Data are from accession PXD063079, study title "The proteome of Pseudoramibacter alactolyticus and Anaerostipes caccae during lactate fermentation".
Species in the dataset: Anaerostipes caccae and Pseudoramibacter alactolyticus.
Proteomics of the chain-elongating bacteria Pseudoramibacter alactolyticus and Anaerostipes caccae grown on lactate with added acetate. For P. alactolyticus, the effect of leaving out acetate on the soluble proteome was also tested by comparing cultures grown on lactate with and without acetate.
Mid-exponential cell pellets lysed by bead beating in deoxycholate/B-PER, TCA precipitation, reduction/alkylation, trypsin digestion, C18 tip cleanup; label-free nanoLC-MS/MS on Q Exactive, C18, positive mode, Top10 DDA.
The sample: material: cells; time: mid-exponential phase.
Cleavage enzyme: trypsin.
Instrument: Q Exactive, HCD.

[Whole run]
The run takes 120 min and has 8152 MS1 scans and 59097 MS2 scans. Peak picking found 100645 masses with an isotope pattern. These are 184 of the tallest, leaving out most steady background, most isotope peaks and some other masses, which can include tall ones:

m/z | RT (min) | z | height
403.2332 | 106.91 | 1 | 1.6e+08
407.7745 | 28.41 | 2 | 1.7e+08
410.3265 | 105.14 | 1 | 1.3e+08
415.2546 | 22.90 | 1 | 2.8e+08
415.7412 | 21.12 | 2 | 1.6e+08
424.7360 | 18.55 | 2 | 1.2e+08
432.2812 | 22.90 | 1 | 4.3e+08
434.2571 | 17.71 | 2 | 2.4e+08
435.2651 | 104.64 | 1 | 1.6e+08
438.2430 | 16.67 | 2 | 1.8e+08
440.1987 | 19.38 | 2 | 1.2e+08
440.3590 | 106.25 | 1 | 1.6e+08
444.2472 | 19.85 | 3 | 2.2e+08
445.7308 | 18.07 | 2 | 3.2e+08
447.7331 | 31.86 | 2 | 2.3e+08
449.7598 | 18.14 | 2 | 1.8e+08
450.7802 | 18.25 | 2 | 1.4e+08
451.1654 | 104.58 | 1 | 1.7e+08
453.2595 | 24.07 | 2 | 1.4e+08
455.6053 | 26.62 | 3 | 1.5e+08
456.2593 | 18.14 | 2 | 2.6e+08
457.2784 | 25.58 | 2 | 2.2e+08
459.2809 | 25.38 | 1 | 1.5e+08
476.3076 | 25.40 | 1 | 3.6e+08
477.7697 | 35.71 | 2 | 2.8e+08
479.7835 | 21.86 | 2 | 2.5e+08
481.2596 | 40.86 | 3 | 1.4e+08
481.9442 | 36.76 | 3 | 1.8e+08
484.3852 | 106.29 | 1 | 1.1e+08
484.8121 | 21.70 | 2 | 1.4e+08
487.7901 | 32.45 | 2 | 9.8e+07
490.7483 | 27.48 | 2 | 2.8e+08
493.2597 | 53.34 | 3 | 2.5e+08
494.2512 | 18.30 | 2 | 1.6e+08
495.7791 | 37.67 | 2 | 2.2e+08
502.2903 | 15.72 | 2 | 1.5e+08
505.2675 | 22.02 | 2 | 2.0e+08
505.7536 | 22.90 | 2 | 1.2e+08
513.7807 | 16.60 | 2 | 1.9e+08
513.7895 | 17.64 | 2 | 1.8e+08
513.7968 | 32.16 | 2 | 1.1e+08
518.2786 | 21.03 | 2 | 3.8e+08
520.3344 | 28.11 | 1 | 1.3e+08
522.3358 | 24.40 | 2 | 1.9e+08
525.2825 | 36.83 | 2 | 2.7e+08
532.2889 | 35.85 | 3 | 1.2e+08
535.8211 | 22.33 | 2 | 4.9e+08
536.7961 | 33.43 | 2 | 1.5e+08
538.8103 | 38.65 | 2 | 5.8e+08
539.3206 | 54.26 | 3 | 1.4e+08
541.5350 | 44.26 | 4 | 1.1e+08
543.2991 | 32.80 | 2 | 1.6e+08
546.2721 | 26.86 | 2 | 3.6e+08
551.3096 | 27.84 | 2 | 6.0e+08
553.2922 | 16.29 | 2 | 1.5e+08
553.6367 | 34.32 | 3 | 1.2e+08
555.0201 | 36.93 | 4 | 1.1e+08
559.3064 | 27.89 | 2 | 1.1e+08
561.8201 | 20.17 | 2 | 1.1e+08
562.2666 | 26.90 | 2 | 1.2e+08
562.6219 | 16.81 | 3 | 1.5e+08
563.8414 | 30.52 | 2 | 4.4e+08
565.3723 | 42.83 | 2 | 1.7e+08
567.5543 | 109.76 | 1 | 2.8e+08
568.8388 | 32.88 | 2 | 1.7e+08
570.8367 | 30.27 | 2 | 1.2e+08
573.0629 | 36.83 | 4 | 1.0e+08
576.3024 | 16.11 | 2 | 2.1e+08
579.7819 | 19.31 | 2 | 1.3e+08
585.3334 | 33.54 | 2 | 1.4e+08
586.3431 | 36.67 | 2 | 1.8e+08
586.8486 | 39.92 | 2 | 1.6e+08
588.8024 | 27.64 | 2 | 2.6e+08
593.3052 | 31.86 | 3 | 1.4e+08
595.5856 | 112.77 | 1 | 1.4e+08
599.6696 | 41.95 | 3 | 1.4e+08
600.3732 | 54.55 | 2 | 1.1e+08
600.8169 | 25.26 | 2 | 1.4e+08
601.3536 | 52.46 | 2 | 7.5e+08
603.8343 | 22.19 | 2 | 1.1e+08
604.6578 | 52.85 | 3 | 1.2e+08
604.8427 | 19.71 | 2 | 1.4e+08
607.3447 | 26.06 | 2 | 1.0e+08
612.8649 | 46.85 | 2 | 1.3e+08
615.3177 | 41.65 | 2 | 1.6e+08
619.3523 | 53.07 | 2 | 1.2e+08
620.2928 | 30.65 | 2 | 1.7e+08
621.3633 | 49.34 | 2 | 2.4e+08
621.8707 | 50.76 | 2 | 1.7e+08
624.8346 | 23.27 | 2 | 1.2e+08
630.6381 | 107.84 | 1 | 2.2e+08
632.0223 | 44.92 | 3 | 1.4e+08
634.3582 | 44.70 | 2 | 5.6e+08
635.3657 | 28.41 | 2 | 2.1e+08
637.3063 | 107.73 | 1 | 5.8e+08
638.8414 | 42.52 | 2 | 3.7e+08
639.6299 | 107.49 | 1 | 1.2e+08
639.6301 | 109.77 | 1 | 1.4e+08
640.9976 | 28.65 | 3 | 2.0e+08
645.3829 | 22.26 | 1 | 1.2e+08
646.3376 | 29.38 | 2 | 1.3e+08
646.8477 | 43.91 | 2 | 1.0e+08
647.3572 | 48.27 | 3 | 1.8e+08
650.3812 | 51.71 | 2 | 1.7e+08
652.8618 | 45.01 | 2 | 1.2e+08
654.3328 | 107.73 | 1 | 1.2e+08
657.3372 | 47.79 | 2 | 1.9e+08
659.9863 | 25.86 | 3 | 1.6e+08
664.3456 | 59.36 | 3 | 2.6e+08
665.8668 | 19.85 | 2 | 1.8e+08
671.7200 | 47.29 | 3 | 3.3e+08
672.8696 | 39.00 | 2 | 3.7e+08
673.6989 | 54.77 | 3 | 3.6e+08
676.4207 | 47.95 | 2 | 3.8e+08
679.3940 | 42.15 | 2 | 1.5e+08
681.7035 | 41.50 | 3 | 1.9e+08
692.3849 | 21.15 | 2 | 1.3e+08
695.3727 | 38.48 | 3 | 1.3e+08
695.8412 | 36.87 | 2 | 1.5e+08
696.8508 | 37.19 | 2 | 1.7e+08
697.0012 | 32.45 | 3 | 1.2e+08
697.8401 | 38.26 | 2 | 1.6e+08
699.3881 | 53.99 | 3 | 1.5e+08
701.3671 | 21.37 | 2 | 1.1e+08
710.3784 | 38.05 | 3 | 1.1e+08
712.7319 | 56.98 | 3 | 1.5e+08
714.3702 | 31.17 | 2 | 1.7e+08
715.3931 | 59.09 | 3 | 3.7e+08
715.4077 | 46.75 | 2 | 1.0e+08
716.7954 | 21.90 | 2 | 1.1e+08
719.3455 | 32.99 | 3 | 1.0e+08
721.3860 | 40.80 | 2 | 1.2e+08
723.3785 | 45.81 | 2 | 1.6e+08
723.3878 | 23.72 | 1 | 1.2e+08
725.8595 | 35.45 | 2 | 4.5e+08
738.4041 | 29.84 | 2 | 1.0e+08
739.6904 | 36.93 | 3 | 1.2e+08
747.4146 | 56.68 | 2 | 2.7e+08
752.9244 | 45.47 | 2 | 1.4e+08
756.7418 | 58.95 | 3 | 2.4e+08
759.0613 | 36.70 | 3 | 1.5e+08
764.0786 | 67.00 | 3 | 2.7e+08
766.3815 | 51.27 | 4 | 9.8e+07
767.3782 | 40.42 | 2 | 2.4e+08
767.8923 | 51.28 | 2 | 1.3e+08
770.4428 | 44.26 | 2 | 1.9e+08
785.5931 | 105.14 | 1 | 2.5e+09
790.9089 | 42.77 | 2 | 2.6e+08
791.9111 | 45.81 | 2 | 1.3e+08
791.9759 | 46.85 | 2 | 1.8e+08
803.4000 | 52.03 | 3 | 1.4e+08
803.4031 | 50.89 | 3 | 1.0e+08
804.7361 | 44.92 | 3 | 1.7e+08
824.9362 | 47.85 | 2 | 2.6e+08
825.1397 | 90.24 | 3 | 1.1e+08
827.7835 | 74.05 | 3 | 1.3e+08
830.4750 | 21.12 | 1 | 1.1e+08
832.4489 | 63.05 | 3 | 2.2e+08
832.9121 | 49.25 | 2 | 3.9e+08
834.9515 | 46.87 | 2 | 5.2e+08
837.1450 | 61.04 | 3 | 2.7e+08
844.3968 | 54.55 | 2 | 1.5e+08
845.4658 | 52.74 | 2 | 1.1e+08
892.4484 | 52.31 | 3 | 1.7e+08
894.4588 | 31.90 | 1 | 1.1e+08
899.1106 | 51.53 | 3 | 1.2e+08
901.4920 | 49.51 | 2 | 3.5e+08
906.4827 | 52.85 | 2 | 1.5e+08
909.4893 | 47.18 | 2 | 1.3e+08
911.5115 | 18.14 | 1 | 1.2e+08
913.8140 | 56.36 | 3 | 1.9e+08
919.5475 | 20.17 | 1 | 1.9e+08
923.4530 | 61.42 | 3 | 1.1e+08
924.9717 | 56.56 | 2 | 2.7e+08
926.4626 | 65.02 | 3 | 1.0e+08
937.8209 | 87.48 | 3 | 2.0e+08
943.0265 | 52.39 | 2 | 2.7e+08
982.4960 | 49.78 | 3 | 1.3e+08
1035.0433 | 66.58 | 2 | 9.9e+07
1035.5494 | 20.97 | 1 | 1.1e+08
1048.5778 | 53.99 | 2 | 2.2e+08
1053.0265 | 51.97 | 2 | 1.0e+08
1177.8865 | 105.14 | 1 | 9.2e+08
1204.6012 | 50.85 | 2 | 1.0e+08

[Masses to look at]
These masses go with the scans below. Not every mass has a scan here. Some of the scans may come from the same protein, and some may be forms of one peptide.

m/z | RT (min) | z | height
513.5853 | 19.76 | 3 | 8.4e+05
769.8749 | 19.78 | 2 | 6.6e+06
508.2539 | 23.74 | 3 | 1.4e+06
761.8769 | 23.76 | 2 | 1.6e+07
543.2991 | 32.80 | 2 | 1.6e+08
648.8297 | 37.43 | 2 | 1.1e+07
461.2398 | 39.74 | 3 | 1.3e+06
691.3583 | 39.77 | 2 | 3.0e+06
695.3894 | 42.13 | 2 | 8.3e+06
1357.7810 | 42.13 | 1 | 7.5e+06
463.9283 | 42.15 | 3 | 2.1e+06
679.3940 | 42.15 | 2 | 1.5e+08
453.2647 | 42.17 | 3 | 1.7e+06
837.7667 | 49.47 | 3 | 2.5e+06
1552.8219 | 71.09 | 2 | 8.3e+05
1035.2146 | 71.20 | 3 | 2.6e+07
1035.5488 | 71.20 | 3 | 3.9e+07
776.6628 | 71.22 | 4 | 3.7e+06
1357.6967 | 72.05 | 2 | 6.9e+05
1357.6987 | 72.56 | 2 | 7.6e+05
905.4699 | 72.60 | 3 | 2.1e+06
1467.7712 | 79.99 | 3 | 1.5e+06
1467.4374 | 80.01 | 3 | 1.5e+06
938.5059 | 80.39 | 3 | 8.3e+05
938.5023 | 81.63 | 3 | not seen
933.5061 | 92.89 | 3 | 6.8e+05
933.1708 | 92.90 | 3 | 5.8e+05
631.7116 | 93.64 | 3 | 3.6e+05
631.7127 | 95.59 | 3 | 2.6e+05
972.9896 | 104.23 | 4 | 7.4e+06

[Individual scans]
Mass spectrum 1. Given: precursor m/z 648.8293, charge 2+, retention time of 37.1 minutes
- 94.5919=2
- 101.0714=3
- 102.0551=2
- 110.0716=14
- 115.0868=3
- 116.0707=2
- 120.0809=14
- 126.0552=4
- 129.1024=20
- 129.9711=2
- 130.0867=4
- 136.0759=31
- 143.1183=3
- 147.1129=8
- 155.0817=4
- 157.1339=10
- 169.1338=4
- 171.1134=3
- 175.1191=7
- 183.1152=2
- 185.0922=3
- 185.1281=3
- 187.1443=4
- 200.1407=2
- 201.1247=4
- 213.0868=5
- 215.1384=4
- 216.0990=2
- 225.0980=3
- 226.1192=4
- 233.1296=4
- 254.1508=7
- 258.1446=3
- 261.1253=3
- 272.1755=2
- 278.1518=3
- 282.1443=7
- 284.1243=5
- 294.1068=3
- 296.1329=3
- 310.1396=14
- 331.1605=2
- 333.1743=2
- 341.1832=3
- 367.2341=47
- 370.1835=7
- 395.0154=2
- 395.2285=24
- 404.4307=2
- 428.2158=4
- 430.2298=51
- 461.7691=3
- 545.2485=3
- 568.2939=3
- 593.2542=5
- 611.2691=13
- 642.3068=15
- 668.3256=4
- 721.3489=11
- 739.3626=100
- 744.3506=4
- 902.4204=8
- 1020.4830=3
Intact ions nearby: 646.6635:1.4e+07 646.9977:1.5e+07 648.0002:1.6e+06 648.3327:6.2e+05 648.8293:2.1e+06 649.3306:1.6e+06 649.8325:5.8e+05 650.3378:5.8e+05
Matched peaks: 147.1129 [y(1)]; 333.1743 [y(3)]; 430.2298 [y(4)]; 545.2485 [y(5)]; 642.3068 [y(6)]; 739.3626 [y(7)]; 370.1835 [y(7)++]; 902.4204 [y(8)]; 282.1443 [b(3)]; 395.2285 [b(4)]; 129.1024 [y(1)-H2O]; 130.0867 [y(1)-NH3]; 258.1446 [y(2)-H2O]; 721.3489 [y(7)-H2O]; 254.1508 [a(3)]; 367.2341 [a(4)]; 143.1183 [internal-GL-CO]; 155.0817 [internal-PG]; 171.1134 [internal-GL]; 185.0922 [internal-PD-CO]; 213.0868 [internal-PD]; 284.1243 [internal-PGE]; 310.1396 [internal-PPD]; 593.2542 [internal-PPDPGE]; 101.0714 [imm. Q]; 102.0551 [imm. E]; 136.0759 [imm. Y]
Best candidate: [-17.0265]-QGLLYPPDPGEK - confident, 99%
Protein: Glycolate oxidase, subunit GlcD (ANACAC_01345, B0MCQ3, Anaerostipes caccae)

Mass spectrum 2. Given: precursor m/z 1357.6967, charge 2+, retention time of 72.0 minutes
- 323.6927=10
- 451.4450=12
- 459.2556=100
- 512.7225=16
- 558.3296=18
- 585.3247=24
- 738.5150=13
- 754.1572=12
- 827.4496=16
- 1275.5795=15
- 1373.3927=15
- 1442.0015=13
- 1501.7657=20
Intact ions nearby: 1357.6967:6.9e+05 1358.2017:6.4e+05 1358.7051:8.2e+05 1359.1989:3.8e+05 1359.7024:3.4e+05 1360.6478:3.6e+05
Matched peaks: 459.2556 [y(4)]; 558.3296 [y(5)]; 1275.5795 [y(11)]; 1501.7657 [y(13)]; 585.3247 [b(6)]; 827.4496 [b(8)]
Best candidate: SALLEAIEADTVLLDEC[+57.0215]DVVVPTNK - probable, 90%
Protein: Glycolate oxidase, subunit GlcD (ANACAC_01345, B0MCQ3, Anaerostipes caccae)

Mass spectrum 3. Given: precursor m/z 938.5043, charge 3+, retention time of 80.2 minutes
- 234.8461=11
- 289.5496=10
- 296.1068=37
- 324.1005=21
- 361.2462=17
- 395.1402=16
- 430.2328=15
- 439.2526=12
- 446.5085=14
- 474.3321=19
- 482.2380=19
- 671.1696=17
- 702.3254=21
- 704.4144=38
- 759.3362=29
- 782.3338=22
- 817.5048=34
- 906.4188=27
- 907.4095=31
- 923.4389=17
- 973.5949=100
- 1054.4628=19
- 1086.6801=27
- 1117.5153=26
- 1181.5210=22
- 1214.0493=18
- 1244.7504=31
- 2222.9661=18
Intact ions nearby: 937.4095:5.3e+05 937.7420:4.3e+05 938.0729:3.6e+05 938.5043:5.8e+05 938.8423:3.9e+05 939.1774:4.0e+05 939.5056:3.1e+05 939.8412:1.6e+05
Matched peaks: 361.2462 [y(3)]; 474.3321 [y(4)]; 704.4144 [y(6)]; 817.5048 [y(7)]; 973.5949 [y(9)]; 1086.6801 [y(10)]; 1244.7504 [y(12)]; 906.4188 [b(9)-NH3]
Best candidate: TSSGYSLLNLM[+15.9949]IGSEGTLGVITELTLK - probable, 90%
Protein: Glycolate oxidase, subunit GlcD (ANACAC_01345, B0MCQ3, Anaerostipes caccae)

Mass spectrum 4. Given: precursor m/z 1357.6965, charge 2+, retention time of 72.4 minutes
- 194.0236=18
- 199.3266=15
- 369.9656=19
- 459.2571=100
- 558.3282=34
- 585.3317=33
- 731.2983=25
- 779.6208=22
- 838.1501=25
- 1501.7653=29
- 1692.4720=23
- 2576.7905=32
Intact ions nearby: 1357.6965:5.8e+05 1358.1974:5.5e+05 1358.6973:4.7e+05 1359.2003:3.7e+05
The same precursor as scan 2 and at about the same time. Recurring here: that scan's b(6), y(4), y(5) and y(13).
Matched peaks: 459.2571 [y(4)]; 558.3282 [y(5)]; 1501.7653 [y(13)]; 585.3317 [b(6)]
Best candidate: SALLEAIEADTVLLDEC[+57.0215]DVVVPTNK - possible, 60% / something unlisted - possible, 40%
Protein: Glycolate oxidase, subunit GlcD (ANACAC_01345, B0MCQ3, Anaerostipes caccae), if the peptide is right

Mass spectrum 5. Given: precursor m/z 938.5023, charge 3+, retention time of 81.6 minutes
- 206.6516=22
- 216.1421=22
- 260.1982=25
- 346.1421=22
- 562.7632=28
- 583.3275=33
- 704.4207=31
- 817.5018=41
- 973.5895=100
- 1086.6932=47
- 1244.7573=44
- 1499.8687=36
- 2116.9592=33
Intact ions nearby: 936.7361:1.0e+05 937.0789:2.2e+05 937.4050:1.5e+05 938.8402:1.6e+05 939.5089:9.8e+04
Same precursor as scan 3. The peaks in common include that scan's y(6), y(7), y(9), y(10) and y(12).
Matched peaks: 260.1982 [y(2)]; 704.4207 [y(6)]; 817.5018 [y(7)]; 973.5895 [y(9)]; 1086.6932 [y(10)]; 1244.7573 [y(12)]
Best candidate: TSSGYSLLNLM[+15.9949]IGSEGTLGVITELTLK - possible, 60% / something unlisted - possible, 40%
Protein: Glycolate oxidase, subunit GlcD (ANACAC_01345, B0MCQ3, Anaerostipes caccae), if the peptide is right

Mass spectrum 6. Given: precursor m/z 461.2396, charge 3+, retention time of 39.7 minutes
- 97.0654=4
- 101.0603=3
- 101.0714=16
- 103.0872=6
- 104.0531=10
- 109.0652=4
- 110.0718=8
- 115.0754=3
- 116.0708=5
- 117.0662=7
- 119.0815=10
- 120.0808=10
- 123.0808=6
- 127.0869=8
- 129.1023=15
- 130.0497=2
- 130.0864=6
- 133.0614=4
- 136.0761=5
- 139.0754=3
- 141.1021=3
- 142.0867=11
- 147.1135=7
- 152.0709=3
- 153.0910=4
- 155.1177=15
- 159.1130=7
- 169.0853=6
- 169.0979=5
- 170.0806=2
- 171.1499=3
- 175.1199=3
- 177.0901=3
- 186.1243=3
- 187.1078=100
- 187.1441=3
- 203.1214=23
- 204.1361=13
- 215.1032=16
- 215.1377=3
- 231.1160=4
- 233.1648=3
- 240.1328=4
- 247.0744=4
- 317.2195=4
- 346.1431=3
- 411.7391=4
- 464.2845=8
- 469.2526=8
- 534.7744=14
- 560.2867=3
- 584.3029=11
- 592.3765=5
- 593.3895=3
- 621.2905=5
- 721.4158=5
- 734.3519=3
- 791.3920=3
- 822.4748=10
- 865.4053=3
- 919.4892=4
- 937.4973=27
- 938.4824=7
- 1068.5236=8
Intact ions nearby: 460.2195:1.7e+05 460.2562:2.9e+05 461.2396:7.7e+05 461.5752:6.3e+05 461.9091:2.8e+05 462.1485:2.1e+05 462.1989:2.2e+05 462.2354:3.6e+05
Matched peaks: 147.1135 [y(1)]; 204.1361 [y(2)]; 317.2195 [y(3)]; 159.1130 [y(3)++]; 464.2845 [y(4)]; 592.3765 [y(5)]; 721.4158 [y(6)]; 822.4748 [y(7)]; 411.7391 [y(7)++]; 937.4973 [y(8)]; 469.2526 [y(8)++]; 1068.5236 [y(9)]; 534.7744 [y(9)++]; 584.3029 [y(10)++]; 215.1032 [b(2)]; 129.1023 [y(1)-H2O]; 130.0864 [y(1)-NH3]; 186.1243 [y(2)-H2O]; 919.4892 [y(8)-H2O]; 187.1078 [a(2)]; 203.1214 [internal-VM-CO]; 231.1160 [internal-VM]; 247.0744 [internal-MD]; 346.1431 [internal-VMD]; 104.0531 [imm. M]; 120.0808 [imm. F]
Best candidate: DVVMDTEKFLGK - confident, 99%
Protein: Glycolate oxidase, subunit GlcD (ANACAC_01345, B0MCQ3, Anaerostipes caccae)

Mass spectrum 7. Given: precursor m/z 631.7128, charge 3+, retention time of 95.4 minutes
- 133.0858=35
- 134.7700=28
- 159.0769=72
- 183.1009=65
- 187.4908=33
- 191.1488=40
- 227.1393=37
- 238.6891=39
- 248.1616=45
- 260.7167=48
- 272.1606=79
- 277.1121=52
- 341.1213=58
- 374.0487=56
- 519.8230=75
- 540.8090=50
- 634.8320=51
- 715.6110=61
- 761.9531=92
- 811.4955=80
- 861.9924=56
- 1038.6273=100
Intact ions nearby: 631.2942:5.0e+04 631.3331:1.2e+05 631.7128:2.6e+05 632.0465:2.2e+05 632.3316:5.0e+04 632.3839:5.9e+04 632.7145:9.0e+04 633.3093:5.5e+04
Matched peaks: 248.1616 [y(2)]; 1038.6273 [y(10)]; 519.8230 [y(10)++]; 761.9531 [y(16)++]; 811.4955 [y(17)++]; 159.0769 [b(2)]; 272.1606 [b(3)]
Best candidate: TGLVGGAVSIHGGIILSITK - probable, 90%
Protein: Glycolate oxidase, subunit GlcD (ANACAC_01345, B0MCQ3, Anaerostipes caccae)

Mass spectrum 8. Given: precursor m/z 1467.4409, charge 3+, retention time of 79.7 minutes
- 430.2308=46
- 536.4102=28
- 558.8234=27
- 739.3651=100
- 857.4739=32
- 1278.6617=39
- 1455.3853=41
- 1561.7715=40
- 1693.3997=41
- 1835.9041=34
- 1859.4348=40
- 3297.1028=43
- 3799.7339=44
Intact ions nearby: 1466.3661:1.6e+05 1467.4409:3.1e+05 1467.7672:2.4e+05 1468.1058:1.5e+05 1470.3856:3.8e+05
Matched peaks: 430.2308 [y(4)]; 739.3651 [y(7)]; 1278.6617 [b(11)]
Best candidate: ILGYDKENFVVTIQPGVLLNDLAEDAEKQGLLYPPDPGEK isolated at M+2 - possible, 55% / something unlisted - possible, 45%
Protein: Glycolate oxidase, subunit GlcD (ANACAC_01345, B0MCQ3, Anaerostipes caccae), if the peptide is right

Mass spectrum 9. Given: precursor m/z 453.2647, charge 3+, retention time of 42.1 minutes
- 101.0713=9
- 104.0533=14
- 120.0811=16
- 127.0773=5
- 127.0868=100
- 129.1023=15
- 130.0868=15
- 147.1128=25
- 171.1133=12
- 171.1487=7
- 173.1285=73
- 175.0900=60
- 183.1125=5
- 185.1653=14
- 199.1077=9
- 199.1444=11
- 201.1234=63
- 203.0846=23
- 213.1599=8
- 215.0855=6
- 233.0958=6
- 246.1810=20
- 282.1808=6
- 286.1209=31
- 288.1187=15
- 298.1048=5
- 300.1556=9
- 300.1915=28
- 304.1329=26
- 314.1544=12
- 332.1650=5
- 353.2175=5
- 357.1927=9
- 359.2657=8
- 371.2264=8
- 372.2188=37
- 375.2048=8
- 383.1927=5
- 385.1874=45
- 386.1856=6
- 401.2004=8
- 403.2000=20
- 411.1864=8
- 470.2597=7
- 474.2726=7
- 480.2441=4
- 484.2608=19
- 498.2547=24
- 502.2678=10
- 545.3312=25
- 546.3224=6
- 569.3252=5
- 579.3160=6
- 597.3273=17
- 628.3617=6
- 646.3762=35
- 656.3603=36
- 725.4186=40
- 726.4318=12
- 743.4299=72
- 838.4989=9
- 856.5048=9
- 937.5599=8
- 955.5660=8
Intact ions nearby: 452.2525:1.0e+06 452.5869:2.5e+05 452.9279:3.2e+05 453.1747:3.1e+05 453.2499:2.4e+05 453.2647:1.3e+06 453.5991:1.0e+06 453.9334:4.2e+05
Matched peaks: 147.1128 [y(1)]; 246.1810 [y(2)]; 359.2657 [y(3)]; 545.3312 [y(5)]; 646.3762 [y(6)]; 743.4299 [y(7)]; 372.2188 [y(7)++]; 856.5048 [y(8)]; 203.0846 [b(2)]; 304.1329 [b(3)]; 403.2000 [b(4)]; 502.2678 [b(5)]; 129.1023 [y(1)-H2O]; 130.0868 [y(1)-NH3]; 628.3617 [y(6)-H2O]; 725.4186 [y(7)-H2O]; 838.4989 [y(8)-H2O]; 286.1209 [b(3)-H2O]; 385.1874 [b(4)-H2O]; 484.2608 [b(5)-H2O]; 175.0900 [a(2)]; 375.2048 [a(4)]; 474.2726 [a(5)]; 171.1133 [internal-PT-CO]; 171.1487 [internal-VV-CO]; 173.1285 [internal-TV-CO]; 183.1125 [internal-TV-H2O]; 185.1653 [internal-VL-CO]; 199.1077 [internal-PT]; 199.1444 [internal-VV]; 201.1234 [internal-TV]; 213.1599 [internal-VL]; 215.0855 [internal-MT-H2O]; 233.0958 [internal-MT]; 282.1808 [internal-TVV-H2O]; 288.1187 [internal-TGE]; 300.1556 [internal-GEI]; 300.1915 [internal-TVV]; 314.1544 [internal-MTV-H2O]; 332.1650 [internal-MTV]; 401.2004 [internal-TGEI]; 498.2547 [internal-PTGEI]; 597.3273 [internal-PTGEIV]; 104.0533 [imm. M]
Best candidate: AMTVVLPTGEIVK - confident, 99%
Protein: Glycolate oxidase, subunit GlcD (ANACAC_01345, B0MCQ3, Anaerostipes caccae)

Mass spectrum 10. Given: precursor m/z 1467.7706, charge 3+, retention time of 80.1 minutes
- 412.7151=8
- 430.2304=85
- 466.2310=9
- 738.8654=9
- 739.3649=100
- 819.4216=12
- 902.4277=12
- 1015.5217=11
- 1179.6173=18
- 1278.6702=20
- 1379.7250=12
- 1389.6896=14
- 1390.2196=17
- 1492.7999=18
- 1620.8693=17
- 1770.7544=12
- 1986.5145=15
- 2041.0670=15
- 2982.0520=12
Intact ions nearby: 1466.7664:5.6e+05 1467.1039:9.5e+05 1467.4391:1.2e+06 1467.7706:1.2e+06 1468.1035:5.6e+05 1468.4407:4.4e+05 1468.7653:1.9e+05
Matched peaks: 430.2304 [y(4)]; 739.3649 [y(7)]; 902.4277 [y(8)]; 1015.5217 [y(9)]; 1389.6896 [y(26)++]; 819.4216 [b(7)]; 1179.6173 [b(10)]; 1278.6702 [b(11)]; 1379.7250 [b(12)]; 1492.7999 [b(13)]; 1620.8693 [b(14)]
Best candidate: ILGYDKENFVVTIQPGVLLNDLAEDAEKQGLLYPPDPGEK isolated at M+3 - possible, 45% / ILGYDKENFVVTIQPGVLLN[+0.9840]DLAEDAEKQGLLYPPDPGEK isolated at M+2 - unlikely, 35% / ILGYDKENFVVTIQPGVLLNDLAEDAEKQ[+0.9840]GLLYPPDPGEK isolated at M+2 - unlikely, 10%
The 1 Da shift has two readings: isotope or deamidation.
Protein: Glycolate oxidase, subunit GlcD (ANACAC_01345, B0MCQ3, Anaerostipes caccae)

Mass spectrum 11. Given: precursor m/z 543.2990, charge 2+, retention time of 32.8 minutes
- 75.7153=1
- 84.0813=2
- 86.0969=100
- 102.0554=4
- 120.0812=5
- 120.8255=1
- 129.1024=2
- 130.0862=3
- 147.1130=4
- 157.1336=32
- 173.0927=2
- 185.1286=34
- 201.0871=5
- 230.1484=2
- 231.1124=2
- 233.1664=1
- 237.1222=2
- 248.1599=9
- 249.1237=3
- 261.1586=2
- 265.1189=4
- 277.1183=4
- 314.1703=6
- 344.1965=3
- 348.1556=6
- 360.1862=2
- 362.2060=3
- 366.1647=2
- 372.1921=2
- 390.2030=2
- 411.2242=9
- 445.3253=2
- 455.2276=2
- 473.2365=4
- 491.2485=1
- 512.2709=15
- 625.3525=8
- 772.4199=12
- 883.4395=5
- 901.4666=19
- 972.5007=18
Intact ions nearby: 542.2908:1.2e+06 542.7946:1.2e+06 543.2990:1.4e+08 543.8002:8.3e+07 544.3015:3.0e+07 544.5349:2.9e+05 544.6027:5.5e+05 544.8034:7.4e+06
Matched peaks: 147.1130 [y(1)]; 248.1599 [y(2)]; 411.2242 [y(3)]; 512.2709 [y(4)]; 625.3525 [y(5)]; 772.4199 [y(6)]; 901.4666 [y(7)]; 972.5007 [y(8)]; 185.1286 [b(2)]; 314.1703 [b(3)]; 129.1024 [y(1)-H2O]; 130.0862 [y(1)-NH3]; 230.1484 [y(2)-H2O]; 157.1336 [a(2)]; 173.0927 [internal-AE-CO]; 201.0871 [internal-AE]; 233.1664 [internal-FL-CO]; 237.1222 [internal-TY-CO]; 249.1237 [internal-EF-CO]; 261.1586 [internal-FL]; 265.1189 [internal-TY]; 277.1183 [internal-EF]; 344.1965 [internal-FLT-H2O]; 348.1556 [internal-AEF]; 362.2060 [internal-FLT]; 366.1647 [internal-TYT]; 372.1921 [internal-EFL-H2O]; 390.2030 [internal-EFL]; 491.2485 [internal-EFLT]; 84.0813 [imm. K-NH3]; 86.0969 [imm. L/I]; 102.0554 [imm. E]; 120.0812 [imm. F]
Best candidate: IAEFLTYTK - confident, 99%
Protein: Glycolate oxidase, subunit GlcD (ANACAC_01345, B0MCQ3, Anaerostipes caccae)

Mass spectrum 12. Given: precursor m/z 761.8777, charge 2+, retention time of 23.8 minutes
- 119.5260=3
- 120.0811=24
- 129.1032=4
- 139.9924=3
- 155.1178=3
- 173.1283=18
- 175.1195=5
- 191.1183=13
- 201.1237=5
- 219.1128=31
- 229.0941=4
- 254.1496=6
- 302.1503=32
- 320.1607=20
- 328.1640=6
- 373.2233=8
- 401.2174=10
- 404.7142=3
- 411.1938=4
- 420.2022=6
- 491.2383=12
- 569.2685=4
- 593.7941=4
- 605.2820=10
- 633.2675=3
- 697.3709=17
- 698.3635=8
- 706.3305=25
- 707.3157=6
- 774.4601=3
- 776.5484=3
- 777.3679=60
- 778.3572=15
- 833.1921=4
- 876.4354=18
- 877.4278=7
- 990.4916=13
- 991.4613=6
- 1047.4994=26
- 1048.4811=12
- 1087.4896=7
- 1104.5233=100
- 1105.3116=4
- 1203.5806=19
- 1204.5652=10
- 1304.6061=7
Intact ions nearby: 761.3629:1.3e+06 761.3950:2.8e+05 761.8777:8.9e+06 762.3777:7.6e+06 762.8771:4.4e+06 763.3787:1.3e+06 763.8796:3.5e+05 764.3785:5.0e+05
Matched peaks: 175.1195 [y(1)]; 420.2022 [y(4)]; 491.2383 [y(5)]; 605.2820 [y(6)]; 706.3305 [y(7)]; 777.3679 [y(8)]; 876.4354 [y(9)]; 1047.4994 [y(11)]; 1104.5233 [y(12)]; 1203.5806 [y(13)]; 219.1128 [b(2)]; 320.1607 [b(3)]; 1087.4896 [y(12)-NH3]; 302.1503 [b(3)-H2O]; 401.2174 [b(4)-H2O]; 191.1183 [a(2)]; 173.1283 [internal-TV-CO]; 201.1237 [internal-TV]; 229.0941 [internal-GGN]; 328.1640 [internal-VGGN]; 120.0811 [imm. F]
Best candidate: FATVGGNVATNAGGMR - confident, 99%
Protein: Glycolate oxidase, subunit GlcD (ANACAC_01345, B0MCQ3, Anaerostipes caccae)

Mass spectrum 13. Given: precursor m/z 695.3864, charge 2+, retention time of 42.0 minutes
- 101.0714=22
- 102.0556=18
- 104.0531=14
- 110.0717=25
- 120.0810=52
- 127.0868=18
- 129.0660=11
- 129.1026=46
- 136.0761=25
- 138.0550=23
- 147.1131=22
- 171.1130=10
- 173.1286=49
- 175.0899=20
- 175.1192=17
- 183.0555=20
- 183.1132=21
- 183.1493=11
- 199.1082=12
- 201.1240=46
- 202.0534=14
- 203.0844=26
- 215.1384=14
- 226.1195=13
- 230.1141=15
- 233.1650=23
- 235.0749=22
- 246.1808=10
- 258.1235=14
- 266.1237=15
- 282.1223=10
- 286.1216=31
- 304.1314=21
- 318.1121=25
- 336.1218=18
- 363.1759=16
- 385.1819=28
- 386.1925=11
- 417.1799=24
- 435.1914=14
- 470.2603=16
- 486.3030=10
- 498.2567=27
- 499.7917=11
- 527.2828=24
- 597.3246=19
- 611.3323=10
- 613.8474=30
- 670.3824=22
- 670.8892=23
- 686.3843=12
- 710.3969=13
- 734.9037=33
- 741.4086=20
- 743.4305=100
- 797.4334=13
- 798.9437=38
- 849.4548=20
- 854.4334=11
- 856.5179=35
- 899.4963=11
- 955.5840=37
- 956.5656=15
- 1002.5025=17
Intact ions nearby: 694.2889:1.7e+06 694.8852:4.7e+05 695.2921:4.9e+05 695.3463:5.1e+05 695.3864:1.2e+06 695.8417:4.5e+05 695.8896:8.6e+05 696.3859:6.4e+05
Relative to scan 9, the neutral mass is about 31.99 Da heavier. Recurring here: scan 9's y(1), y(2), y(7) and y(8). Moved by the same mass: that scan's b(2) to 235.0749, b(3) to 336.1218, b(4) to 435.1914.
Matched peaks: 147.1131 [y(1)]; 246.1808 [y(2)]; 743.4305 [y(7)]; 856.5179 [y(8)]; 955.5840 [y(9)]; 235.0749 [b(2)]; 336.1218 [b(3)]; 435.1914 [b(4)]; 129.1026 [y(1)-H2O]; 318.1121 [b(3)-H2O]; 417.1799 [b(4)-H2O]; 686.3843 [precursor-H2O++]; 498.2567 [internal-PTGEI]; 597.3246 [internal-PTGEIV]; 102.0556 [imm. E]; 104.0531 [imm. M]
Best candidate: AM[+31.9898]TVVLPTGEIVK - likely, 80% / something unlisted - unlikely, 20%
Protein: Glycolate oxidase, subunit GlcD (ANACAC_01345, B0MCQ3, Anaerostipes caccae), if the peptide is right

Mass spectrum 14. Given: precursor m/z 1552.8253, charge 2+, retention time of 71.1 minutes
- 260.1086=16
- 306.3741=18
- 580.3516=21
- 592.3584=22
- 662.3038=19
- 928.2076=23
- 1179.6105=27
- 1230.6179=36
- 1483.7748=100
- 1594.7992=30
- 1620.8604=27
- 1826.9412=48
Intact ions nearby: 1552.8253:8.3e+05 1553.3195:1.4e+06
Matched peaks: 662.3038 [y(6)]; 1230.6179 [y(11)]; 1483.7748 [y(14)]; 1179.6105 [b(10)]; 1620.8604 [b(14)]; 1594.7992 [y(15)-NH3]
Best candidate: ILGYDKENFVVTIQPGVLLNDLAEDAEK isolated at M+1 - possible, 60% / something unlisted - possible, 40%
Protein: Glycolate oxidase, subunit GlcD (ANACAC_01345, B0MCQ3, Anaerostipes caccae), if the peptide is right

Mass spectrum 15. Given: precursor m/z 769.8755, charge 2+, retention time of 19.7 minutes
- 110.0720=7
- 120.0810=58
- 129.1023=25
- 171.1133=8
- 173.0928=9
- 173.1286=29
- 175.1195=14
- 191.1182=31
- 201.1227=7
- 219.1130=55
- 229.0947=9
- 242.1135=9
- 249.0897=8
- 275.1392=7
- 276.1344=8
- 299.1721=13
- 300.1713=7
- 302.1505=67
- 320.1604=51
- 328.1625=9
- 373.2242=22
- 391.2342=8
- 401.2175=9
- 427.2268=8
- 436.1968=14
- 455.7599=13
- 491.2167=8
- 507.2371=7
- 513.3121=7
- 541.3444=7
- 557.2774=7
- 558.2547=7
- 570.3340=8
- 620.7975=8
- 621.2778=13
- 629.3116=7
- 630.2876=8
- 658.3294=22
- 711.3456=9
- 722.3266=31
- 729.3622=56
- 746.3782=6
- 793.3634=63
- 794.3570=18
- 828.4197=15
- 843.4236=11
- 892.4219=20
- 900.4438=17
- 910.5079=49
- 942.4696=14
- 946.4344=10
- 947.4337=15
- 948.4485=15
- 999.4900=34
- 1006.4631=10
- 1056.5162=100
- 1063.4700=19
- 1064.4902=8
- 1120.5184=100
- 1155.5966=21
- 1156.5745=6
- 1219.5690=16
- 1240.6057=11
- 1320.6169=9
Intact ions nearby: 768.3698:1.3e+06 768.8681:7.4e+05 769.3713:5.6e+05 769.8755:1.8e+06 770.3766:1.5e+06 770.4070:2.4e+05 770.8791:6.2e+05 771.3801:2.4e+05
Relative to scan 12, the neutral mass is about 16.00 Da heavier. Recurring here: that scan's b(2), b(3) and y(1). Shifted by that mass: that scan's y(4) to 436.1968, y(5) to 507.2371, y(6) to 621.2778, y(7) to 722.3266, y(8) to 793.3634.
Matched peaks: 175.1195 [y(1)]; 436.1968 [y(4)]; 507.2371 [y(5)]; 621.2778 [y(6)]; 722.3266 [y(7)]; 793.3634 [y(8)]; 892.4219 [y(9)]; 1006.4631 [y(10)]; 1120.5184 [y(12)]; 1219.5690 [y(13)]; 1320.6169 [y(14)]; 219.1130 [b(2)]; 320.1604 [b(3)]; 746.3782 [b(8)]; 557.2774 [y(6)-CH4SO]; 658.3294 [y(7)-CH4SO]; 942.4696 [y(10)-CH4SO]; 999.4900 [y(11)-CH4SO]; 1056.5162 [y(12)-CH4SO]; 302.1505 [b(3)-H2O]; 401.2175 [b(4)-H2O]; 629.3116 [b(7)-H2O]; 630.2876 [b(7)-NH3]; 729.3622 [b(8)-NH3]; 900.4438 [b(10)-H2O]; 191.1182 [a(2)]; 171.1133 [internal-VA]; 173.0928 [internal-AT]; 173.1286 [internal-TV-CO]; 201.1227 [internal-TV]; 229.0947 [internal-GGN]; 328.1625 [internal-VGGN]; 120.0810 [imm. F]
Best candidate: FATVGGNVATNAGGM[+15.9949]R - confident, 99%
Protein: Glycolate oxidase, subunit GlcD (ANACAC_01345, B0MCQ3, Anaerostipes caccae)

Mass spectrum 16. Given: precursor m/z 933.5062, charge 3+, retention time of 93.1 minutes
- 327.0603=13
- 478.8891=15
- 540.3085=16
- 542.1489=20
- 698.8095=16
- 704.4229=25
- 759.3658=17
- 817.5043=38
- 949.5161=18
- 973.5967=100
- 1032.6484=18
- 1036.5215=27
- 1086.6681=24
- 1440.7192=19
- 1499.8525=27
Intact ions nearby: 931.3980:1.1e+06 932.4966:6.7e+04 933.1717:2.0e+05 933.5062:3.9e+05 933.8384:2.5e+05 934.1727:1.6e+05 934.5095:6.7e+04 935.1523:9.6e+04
Matched peaks: 704.4229 [y(6)]; 817.5043 [y(7)]; 973.5967 [y(9)]; 1086.6681 [y(10)]; 1036.5215 [b(10)]; 1499.8525 [y(15)-H2O]
Best candidate: TSSGYSLLNLMIGSEGTLGVITELTLK isolated at M+1 - possible, 60% / something unlisted - possible, 40%
Protein: Glycolate oxidase, subunit GlcD (ANACAC_01345, B0MCQ3, Anaerostipes caccae), if the peptide is right

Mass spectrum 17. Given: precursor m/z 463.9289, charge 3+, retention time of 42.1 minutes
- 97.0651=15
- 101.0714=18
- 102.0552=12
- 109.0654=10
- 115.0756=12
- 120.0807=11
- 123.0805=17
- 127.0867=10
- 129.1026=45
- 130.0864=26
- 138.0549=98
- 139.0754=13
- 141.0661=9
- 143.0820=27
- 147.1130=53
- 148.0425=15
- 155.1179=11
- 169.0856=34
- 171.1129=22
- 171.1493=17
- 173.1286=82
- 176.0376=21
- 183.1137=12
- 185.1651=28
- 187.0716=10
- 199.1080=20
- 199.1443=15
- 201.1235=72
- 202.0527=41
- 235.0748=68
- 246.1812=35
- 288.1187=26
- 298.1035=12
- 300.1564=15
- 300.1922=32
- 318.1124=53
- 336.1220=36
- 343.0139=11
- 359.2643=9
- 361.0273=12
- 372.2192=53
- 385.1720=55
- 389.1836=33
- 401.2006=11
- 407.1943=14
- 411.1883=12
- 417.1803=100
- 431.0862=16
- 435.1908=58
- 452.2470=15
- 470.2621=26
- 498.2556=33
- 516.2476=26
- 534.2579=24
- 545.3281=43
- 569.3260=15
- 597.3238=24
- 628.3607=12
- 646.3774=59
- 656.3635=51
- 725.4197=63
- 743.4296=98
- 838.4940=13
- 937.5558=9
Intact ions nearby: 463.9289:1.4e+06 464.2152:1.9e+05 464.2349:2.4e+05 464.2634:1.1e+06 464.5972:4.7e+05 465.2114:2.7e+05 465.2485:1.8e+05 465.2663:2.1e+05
Relative to scan 9, the neutral mass is about 31.99 Da heavier. The peaks in common include that scan's y(1), y(2), y(3), y(5), y(6), y(7) and y(7)++. Moved by the same mass: scan 9's b(2) to 235.0748, b(3) to 336.1220, b(4) to 435.1908, b(5) to 534.2579.
Matched peaks: 147.1130 [y(1)]; 246.1812 [y(2)]; 359.2643 [y(3)]; 545.3281 [y(5)]; 646.3774 [y(6)]; 743.4296 [y(7)]; 372.2192 [y(7)++]; 235.0748 [b(2)]; 336.1220 [b(3)]; 435.1908 [b(4)]; 534.2579 [b(5)]; 129.1026 [y(1)-H2O]; 130.0864 [y(1)-NH3]; 628.3607 [y(6)-H2O]; 725.4197 [y(7)-H2O]; 318.1124 [b(3)-H2O]; 417.1803 [b(4)-H2O]; 516.2476 [b(5)-H2O]; 407.1943 [a(4)]; 171.1129 [internal-PT-CO]; 171.1493 [internal-VV-CO]; 173.1286 [internal-TV-CO]; 183.1137 [internal-TV-H2O]; 187.0716 [internal-GE]; 199.1080 [internal-PT]; 199.1443 [internal-VV]; 201.1235 [internal-TV]; 288.1187 [internal-TGE]; 300.1564 [internal-GEI]; 300.1922 [internal-TVV]; 385.1720 [internal-PTGE]; 401.2006 [internal-TGEI]; 498.2556 [internal-PTGEI]; 597.3238 [internal-PTGEIV]; 102.0552 [imm. E]
Best candidate: AM[+31.9898]TVVLPTGEIVK - probable, 85% / something unlisted - unlikely, 15%
Protein: Glycolate oxidase, subunit GlcD (ANACAC_01345, B0MCQ3, Anaerostipes caccae)

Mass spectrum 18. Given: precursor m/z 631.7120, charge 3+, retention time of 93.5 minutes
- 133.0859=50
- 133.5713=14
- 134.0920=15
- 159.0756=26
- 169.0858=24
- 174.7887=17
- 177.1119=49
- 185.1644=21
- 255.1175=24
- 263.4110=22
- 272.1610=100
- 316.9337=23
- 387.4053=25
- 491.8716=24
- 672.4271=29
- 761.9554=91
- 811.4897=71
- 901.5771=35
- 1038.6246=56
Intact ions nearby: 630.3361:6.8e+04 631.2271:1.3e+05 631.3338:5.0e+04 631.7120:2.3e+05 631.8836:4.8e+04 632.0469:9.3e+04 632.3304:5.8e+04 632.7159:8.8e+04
Same precursor as scan 7, but 2 min earlier. Shared peaks include scan 7's b(2), b(3), y(10), y(16)++ and y(17)++.
Matched peaks: 901.5771 [y(9)]; 1038.6246 [y(10)]; 761.9554 [y(16)++]; 811.4897 [y(17)++]; 159.0756 [b(2)]; 272.1610 [b(3)]
Best candidate: TGLVGGAVSIHGGIILSITK - probable, 90%
Protein: Glycolate oxidase, subunit GlcD (ANACAC_01345, B0MCQ3, Anaerostipes caccae)

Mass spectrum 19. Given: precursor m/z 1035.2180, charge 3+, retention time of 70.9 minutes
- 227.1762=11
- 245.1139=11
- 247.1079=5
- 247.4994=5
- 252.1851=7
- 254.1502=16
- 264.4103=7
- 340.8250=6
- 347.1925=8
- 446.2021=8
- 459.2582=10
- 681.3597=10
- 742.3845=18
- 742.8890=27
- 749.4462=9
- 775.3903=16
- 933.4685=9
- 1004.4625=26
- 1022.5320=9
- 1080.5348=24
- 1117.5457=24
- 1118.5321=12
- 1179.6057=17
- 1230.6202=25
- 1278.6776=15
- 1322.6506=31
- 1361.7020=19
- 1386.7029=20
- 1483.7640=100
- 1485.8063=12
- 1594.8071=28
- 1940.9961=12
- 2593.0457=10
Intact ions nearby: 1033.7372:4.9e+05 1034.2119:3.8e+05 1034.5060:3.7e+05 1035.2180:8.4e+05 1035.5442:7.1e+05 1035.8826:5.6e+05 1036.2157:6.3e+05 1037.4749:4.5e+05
Matched peaks: 347.1925 [y(3)]; 775.3903 [y(7)]; 1004.4625 [y(9)]; 1117.5457 [y(10)]; 1230.6202 [y(11)]; 1386.7029 [y(13)]; 1483.7640 [y(14)]; 742.3845 [y(14)++]; 227.1762 [b(2)]; 933.4685 [b(8)]; 1080.5348 [b(9)]; 1179.6057 [b(10)]; 1278.6776 [b(11)]; 1594.8071 [y(15)-NH3]; 1361.7020 [b(12)-H2O]; 681.3597 [b(12)-H2O++]; 254.1502 [internal-PGV]; 742.8890 [y(14)++ iso1]
Best candidate: ILGYDKENFVVTIQPGVLLNDLAEDAEK - probable, 90%
Protein: Glycolate oxidase, subunit GlcD (ANACAC_01345, B0MCQ3, Anaerostipes caccae)

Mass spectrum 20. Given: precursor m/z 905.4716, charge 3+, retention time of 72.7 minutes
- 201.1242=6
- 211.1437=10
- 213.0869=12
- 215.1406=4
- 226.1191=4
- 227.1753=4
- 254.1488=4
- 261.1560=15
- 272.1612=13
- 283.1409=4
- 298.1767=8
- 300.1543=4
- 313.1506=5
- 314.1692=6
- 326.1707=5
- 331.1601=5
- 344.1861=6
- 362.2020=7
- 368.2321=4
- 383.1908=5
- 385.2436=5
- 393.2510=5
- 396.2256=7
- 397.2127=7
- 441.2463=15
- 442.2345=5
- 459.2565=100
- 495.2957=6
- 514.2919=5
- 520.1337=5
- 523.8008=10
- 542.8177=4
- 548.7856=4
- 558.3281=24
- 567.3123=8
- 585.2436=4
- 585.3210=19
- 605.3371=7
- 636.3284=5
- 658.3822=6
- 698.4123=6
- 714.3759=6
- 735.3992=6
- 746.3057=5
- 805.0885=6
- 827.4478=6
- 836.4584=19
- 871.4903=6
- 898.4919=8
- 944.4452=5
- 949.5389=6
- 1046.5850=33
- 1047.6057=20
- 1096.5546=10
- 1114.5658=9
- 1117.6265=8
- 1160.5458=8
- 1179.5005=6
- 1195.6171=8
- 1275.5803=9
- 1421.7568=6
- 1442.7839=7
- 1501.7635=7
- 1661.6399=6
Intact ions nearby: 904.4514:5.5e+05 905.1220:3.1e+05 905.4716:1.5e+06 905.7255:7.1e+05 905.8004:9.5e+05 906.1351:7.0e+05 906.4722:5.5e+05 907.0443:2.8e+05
Same neutral mass as scan 2, at another charge. Shared peaks include scan 2's b(6), b(8), y(4), y(5), y(11) and y(13).
Matched peaks: 261.1560 [y(2)]; 362.2020 [y(3)]; 459.2565 [y(4)]; 558.3281 [y(5)]; 871.4903 [y(8)]; 1160.5458 [y(10)]; 1275.5803 [y(11)]; 1501.7635 [y(13)]; 272.1612 [b(3)]; 385.2436 [b(4)]; 514.2919 [b(5)]; 585.3210 [b(6)]; 698.4123 [b(7)]; 827.4478 [b(8)]; 898.4919 [b(9)]; 1114.5658 [b(11)]; 344.1861 [y(3)-H2O]; 441.2463 [y(4)-H2O]; 442.2345 [y(4)-NH3]; 254.1488 [b(3)-H2O]; 567.3123 [b(6)-H2O]; 1096.5546 [b(11)-H2O]; 1195.6171 [b(12)-H2O]; 201.1242 [internal-TV]; 227.1753 [internal-LL]; 298.1767 [internal-VPT]; 313.1506 [internal-PTN]; 314.1692 [internal-LEA]; 520.1337 [internal-DEC[+57.0215]D]
Best candidate: SALLEAIEADTVLLDEC[+57.0215]DVVVPTNK - confident, 99%
Protein: Glycolate oxidase, subunit GlcD (ANACAC_01345, B0MCQ3, Anaerostipes caccae)

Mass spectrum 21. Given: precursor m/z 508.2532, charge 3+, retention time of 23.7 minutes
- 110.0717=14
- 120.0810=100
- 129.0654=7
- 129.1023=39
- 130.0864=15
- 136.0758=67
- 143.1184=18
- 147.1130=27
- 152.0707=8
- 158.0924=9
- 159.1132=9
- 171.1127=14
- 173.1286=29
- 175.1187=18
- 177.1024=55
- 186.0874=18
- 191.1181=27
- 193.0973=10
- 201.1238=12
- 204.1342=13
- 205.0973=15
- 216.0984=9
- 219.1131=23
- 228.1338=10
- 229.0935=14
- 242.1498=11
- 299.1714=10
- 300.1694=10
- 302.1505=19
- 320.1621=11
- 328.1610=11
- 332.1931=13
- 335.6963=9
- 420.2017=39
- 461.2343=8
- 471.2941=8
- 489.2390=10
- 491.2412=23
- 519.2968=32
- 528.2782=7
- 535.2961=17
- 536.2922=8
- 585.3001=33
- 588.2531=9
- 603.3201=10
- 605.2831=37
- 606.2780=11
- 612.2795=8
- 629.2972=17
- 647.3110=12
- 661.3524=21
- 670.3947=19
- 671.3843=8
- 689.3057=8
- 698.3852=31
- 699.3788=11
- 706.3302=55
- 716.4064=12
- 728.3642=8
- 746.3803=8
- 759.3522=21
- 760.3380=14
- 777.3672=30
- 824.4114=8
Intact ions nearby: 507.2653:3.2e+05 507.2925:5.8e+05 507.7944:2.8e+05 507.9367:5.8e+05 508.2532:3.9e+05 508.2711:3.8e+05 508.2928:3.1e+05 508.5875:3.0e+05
The same neutral mass as scan 12, at another charge and at about the same time. Shared peaks include scan 12's b(2), b(3), y(1), y(4), y(5), y(6), y(7) and y(8).
Matched peaks: 175.1187 [y(1)]; 420.2017 [y(4)]; 491.2412 [y(5)]; 605.2831 [y(6)]; 706.3302 [y(7)]; 777.3672 [y(8)]; 219.1131 [b(2)]; 320.1621 [b(3)]; 647.3110 [b(7)]; 746.3803 [b(8)]; 158.0924 [y(1)-NH3]; 588.2531 [y(6)-NH3]; 689.3057 [y(7)-NH3]; 759.3522 [y(8)-H2O]; 760.3380 [y(8)-NH3]; 302.1505 [b(3)-H2O]; 629.2972 [b(7)-H2O]; 728.3642 [b(8)-H2O]; 191.1181 [a(2)]; 129.0654 [internal-AG]; 143.1184 [internal-VA-CO]; 171.1127 [internal-VA]; 173.1286 [internal-TV-CO]; 186.0874 [internal-NA]; 201.1238 [internal-TV]; 216.0984 [internal-TN]; 229.0935 [internal-GGN]; 328.1610 [internal-VGGN]; 120.0810 [imm. F]
Best candidate: FATVGGNVATNAGGMR - confident, 99%
Protein: Glycolate oxidase, subunit GlcD (ANACAC_01345, B0MCQ3, Anaerostipes caccae)

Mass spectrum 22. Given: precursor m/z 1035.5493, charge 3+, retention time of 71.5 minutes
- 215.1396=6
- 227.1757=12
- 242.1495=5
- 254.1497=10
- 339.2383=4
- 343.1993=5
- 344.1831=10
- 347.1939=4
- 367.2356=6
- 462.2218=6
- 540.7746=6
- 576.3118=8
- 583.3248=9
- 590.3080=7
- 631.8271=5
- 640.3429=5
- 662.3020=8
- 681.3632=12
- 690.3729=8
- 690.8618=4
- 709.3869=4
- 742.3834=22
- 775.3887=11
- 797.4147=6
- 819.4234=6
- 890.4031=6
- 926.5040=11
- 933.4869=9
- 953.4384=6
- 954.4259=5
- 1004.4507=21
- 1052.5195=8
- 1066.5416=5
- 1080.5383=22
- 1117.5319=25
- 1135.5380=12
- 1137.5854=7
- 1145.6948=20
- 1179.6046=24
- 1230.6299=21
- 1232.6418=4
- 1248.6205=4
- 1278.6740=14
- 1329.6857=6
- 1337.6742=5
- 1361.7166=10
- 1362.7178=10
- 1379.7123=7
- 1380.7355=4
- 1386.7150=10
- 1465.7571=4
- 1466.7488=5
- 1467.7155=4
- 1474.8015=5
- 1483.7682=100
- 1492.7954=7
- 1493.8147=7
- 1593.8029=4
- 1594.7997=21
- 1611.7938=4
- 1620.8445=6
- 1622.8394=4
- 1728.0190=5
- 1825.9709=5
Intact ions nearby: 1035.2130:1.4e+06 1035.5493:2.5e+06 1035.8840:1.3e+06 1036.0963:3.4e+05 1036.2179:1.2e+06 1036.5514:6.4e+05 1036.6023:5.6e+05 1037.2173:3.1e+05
Matched peaks: 347.1939 [y(3)]; 462.2218 [y(4)]; 662.3020 [y(6)]; 775.3887 [y(7)]; 890.4031 [y(8)]; 1004.4507 [y(9)]; 1117.5319 [y(10)]; 1230.6299 [y(11)]; 1329.6857 [y(12)]; 1386.7150 [y(13)]; 1483.7682 [y(14)]; 742.3834 [y(14)++]; 1611.7938 [y(15)]; 1825.9709 [y(17)]; 227.1757 [b(2)]; 690.3729 [b(6)]; 819.4234 [b(7)]; 1080.5383 [b(9)]; 540.7746 [b(9)++]; 1179.6046 [b(10)]; 590.3080 [b(10)++]; 1278.6740 [b(11)]; 1379.7123 [b(12)]; 1492.7954 [b(13)]; 1620.8445 [b(14)]; 1465.7571 [y(14)-H2O]; 1466.7488 [y(14)-NH3]; 1593.8029 [y(15)-H2O]; 1594.7997 [y(15)-NH3]; 797.4147 [y(15)-H2O++]; 1361.7166 [b(12)-H2O]; 1362.7178 [b(12)-NH3]; 681.3632 [b(12)-H2O++]; 1474.8015 [b(13)-H2O]; 215.1396 [internal-TI]; 242.1495 [internal-IQ]; 254.1497 [internal-PGV]; 343.1993 [internal-TIQ]; 367.2356 [internal-PGVL]
Best candidate: ILGYDKENFVVTIQPGVLLNDLAEDAEK isolated at M+1 - confident, 99%
Protein: Glycolate oxidase, subunit GlcD (ANACAC_01345, B0MCQ3, Anaerostipes caccae)

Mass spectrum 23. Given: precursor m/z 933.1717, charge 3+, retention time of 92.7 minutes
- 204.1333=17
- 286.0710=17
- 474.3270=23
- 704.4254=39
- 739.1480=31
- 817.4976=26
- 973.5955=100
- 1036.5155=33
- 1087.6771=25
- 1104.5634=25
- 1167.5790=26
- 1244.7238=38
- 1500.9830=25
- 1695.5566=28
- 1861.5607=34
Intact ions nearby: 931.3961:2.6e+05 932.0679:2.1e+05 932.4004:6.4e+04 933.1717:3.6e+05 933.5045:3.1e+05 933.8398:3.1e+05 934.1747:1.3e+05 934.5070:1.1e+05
Compared with scan 3, this peptide measures about 16.00 Da lighter. The peaks in common include scan 3's y(4), y(6), y(7), y(9) and y(12).
Matched peaks: 474.3270 [y(4)]; 704.4254 [y(6)]; 817.4976 [y(7)]; 973.5955 [y(9)]; 1244.7238 [y(12)]; 1036.5155 [b(10)]; 1167.5790 [b(11)]
Best candidate: TSSGYSLLNLMIGSEGTLGVITELTLK - probable, 90%
Protein: Glycolate oxidase, subunit GlcD (ANACAC_01345, B0MCQ3, Anaerostipes caccae)

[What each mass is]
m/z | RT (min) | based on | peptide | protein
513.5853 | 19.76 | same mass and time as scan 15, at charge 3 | FATVGGNVATNAGGM[+15.9949]R | Glycolate oxidase, subunit GlcD (B0MCQ3)
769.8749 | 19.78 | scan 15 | FATVGGNVATNAGGM[+15.9949]R | Glycolate oxidase, subunit GlcD (B0MCQ3)
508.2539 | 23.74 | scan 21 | FATVGGNVATNAGGMR | Glycolate oxidase, subunit GlcD (B0MCQ3)
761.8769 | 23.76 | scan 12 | FATVGGNVATNAGGMR | Glycolate oxidase, subunit GlcD (B0MCQ3)
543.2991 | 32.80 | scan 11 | IAEFLTYTK | Glycolate oxidase, subunit GlcD (B0MCQ3)
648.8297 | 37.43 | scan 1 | [-17.0265]-QGLLYPPDPGEK | Glycolate oxidase, subunit GlcD (B0MCQ3)
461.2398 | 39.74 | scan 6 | DVVMDTEKFLGK | Glycolate oxidase, subunit GlcD (B0MCQ3)
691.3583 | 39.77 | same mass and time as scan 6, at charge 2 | DVVMDTEKFLGK | Glycolate oxidase, subunit GlcD (B0MCQ3)
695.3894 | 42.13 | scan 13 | AM[+31.9898]TVVLPTGEIVK (uncertain) | Glycolate oxidase, subunit GlcD (B0MCQ3), if the peptide is right
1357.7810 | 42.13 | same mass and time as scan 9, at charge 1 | AMTVVLPTGEIVK | Glycolate oxidase, subunit GlcD (B0MCQ3)
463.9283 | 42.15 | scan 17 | AM[+31.9898]TVVLPTGEIVK | Glycolate oxidase, subunit GlcD (B0MCQ3)
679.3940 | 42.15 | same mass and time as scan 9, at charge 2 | AMTVVLPTGEIVK | Glycolate oxidase, subunit GlcD (B0MCQ3)
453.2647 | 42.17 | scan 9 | AMTVVLPTGEIVK | Glycolate oxidase, subunit GlcD (B0MCQ3)
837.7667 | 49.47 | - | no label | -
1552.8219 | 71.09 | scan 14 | ILGYDKENFVVTIQPGVLLNDLAEDAEK isolated at M+1 (uncertain) | Glycolate oxidase, subunit GlcD (B0MCQ3), if the peptide is right
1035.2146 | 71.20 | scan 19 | ILGYDKENFVVTIQPGVLLNDLAEDAEK | Glycolate oxidase, subunit GlcD (B0MCQ3)
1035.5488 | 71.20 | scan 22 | ILGYDKENFVVTIQPGVLLNDLAEDAEK isolated at M+1 | Glycolate oxidase, subunit GlcD (B0MCQ3)
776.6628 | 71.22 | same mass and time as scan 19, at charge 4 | ILGYDKENFVVTIQPGVLLNDLAEDAEK | Glycolate oxidase, subunit GlcD (B0MCQ3)
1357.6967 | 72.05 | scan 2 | SALLEAIEADTVLLDEC[+57.0215]DVVVPTNK | Glycolate oxidase, subunit GlcD (B0MCQ3)
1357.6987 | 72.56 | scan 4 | SALLEAIEADTVLLDEC[+57.0215]DVVVPTNK (uncertain) | Glycolate oxidase, subunit GlcD (B0MCQ3), if the peptide is right
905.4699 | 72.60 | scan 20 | SALLEAIEADTVLLDEC[+57.0215]DVVVPTNK | Glycolate oxidase, subunit GlcD (B0MCQ3)
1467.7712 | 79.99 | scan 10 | ILGYDKENFVVTIQPGVLLNDLAEDAEKQGLLYPPDPGEK isolated at M+3 (uncertain) | Glycolate oxidase, subunit GlcD (B0MCQ3)
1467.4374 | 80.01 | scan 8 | ILGYDKENFVVTIQPGVLLNDLAEDAEKQGLLYPPDPGEK isolated at M+2 (uncertain) | Glycolate oxidase, subunit GlcD (B0MCQ3), if the peptide is right
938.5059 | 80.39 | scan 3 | TSSGYSLLNLM[+15.9949]IGSEGTLGVITELTLK | Glycolate oxidase, subunit GlcD (B0MCQ3)
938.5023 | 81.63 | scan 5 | TSSGYSLLNLM[+15.9949]IGSEGTLGVITELTLK (uncertain) | Glycolate oxidase, subunit GlcD (B0MCQ3), if the peptide is right
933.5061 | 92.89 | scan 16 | TSSGYSLLNLMIGSEGTLGVITELTLK isolated at M+1 (uncertain) | Glycolate oxidase, subunit GlcD (B0MCQ3), if the peptide is right
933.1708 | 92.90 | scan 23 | TSSGYSLLNLMIGSEGTLGVITELTLK | Glycolate oxidase, subunit GlcD (B0MCQ3)
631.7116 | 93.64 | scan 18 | TGLVGGAVSIHGGIILSITK | Glycolate oxidase, subunit GlcD (B0MCQ3)
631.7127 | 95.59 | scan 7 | TGLVGGAVSIHGGIILSITK | Glycolate oxidase, subunit GlcD (B0MCQ3)
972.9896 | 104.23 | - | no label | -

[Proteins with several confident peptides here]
- Scans 1, 2, 3, 6, 7, 9, 10, 11, 12, 15, 17, 18, 19, 20, 21, 22 and 23: 10 peptides of Glycolate oxidase, subunit GlcD (ANACAC_01345, B0MCQ3, Anaerostipes caccae). These scans cover residues 81-100, 104-159, 172-184, 192-218, 262-273 and 337-370 of its 475 residues. Scans 4, 5, 8, 13, 14 and 16 may belong here too.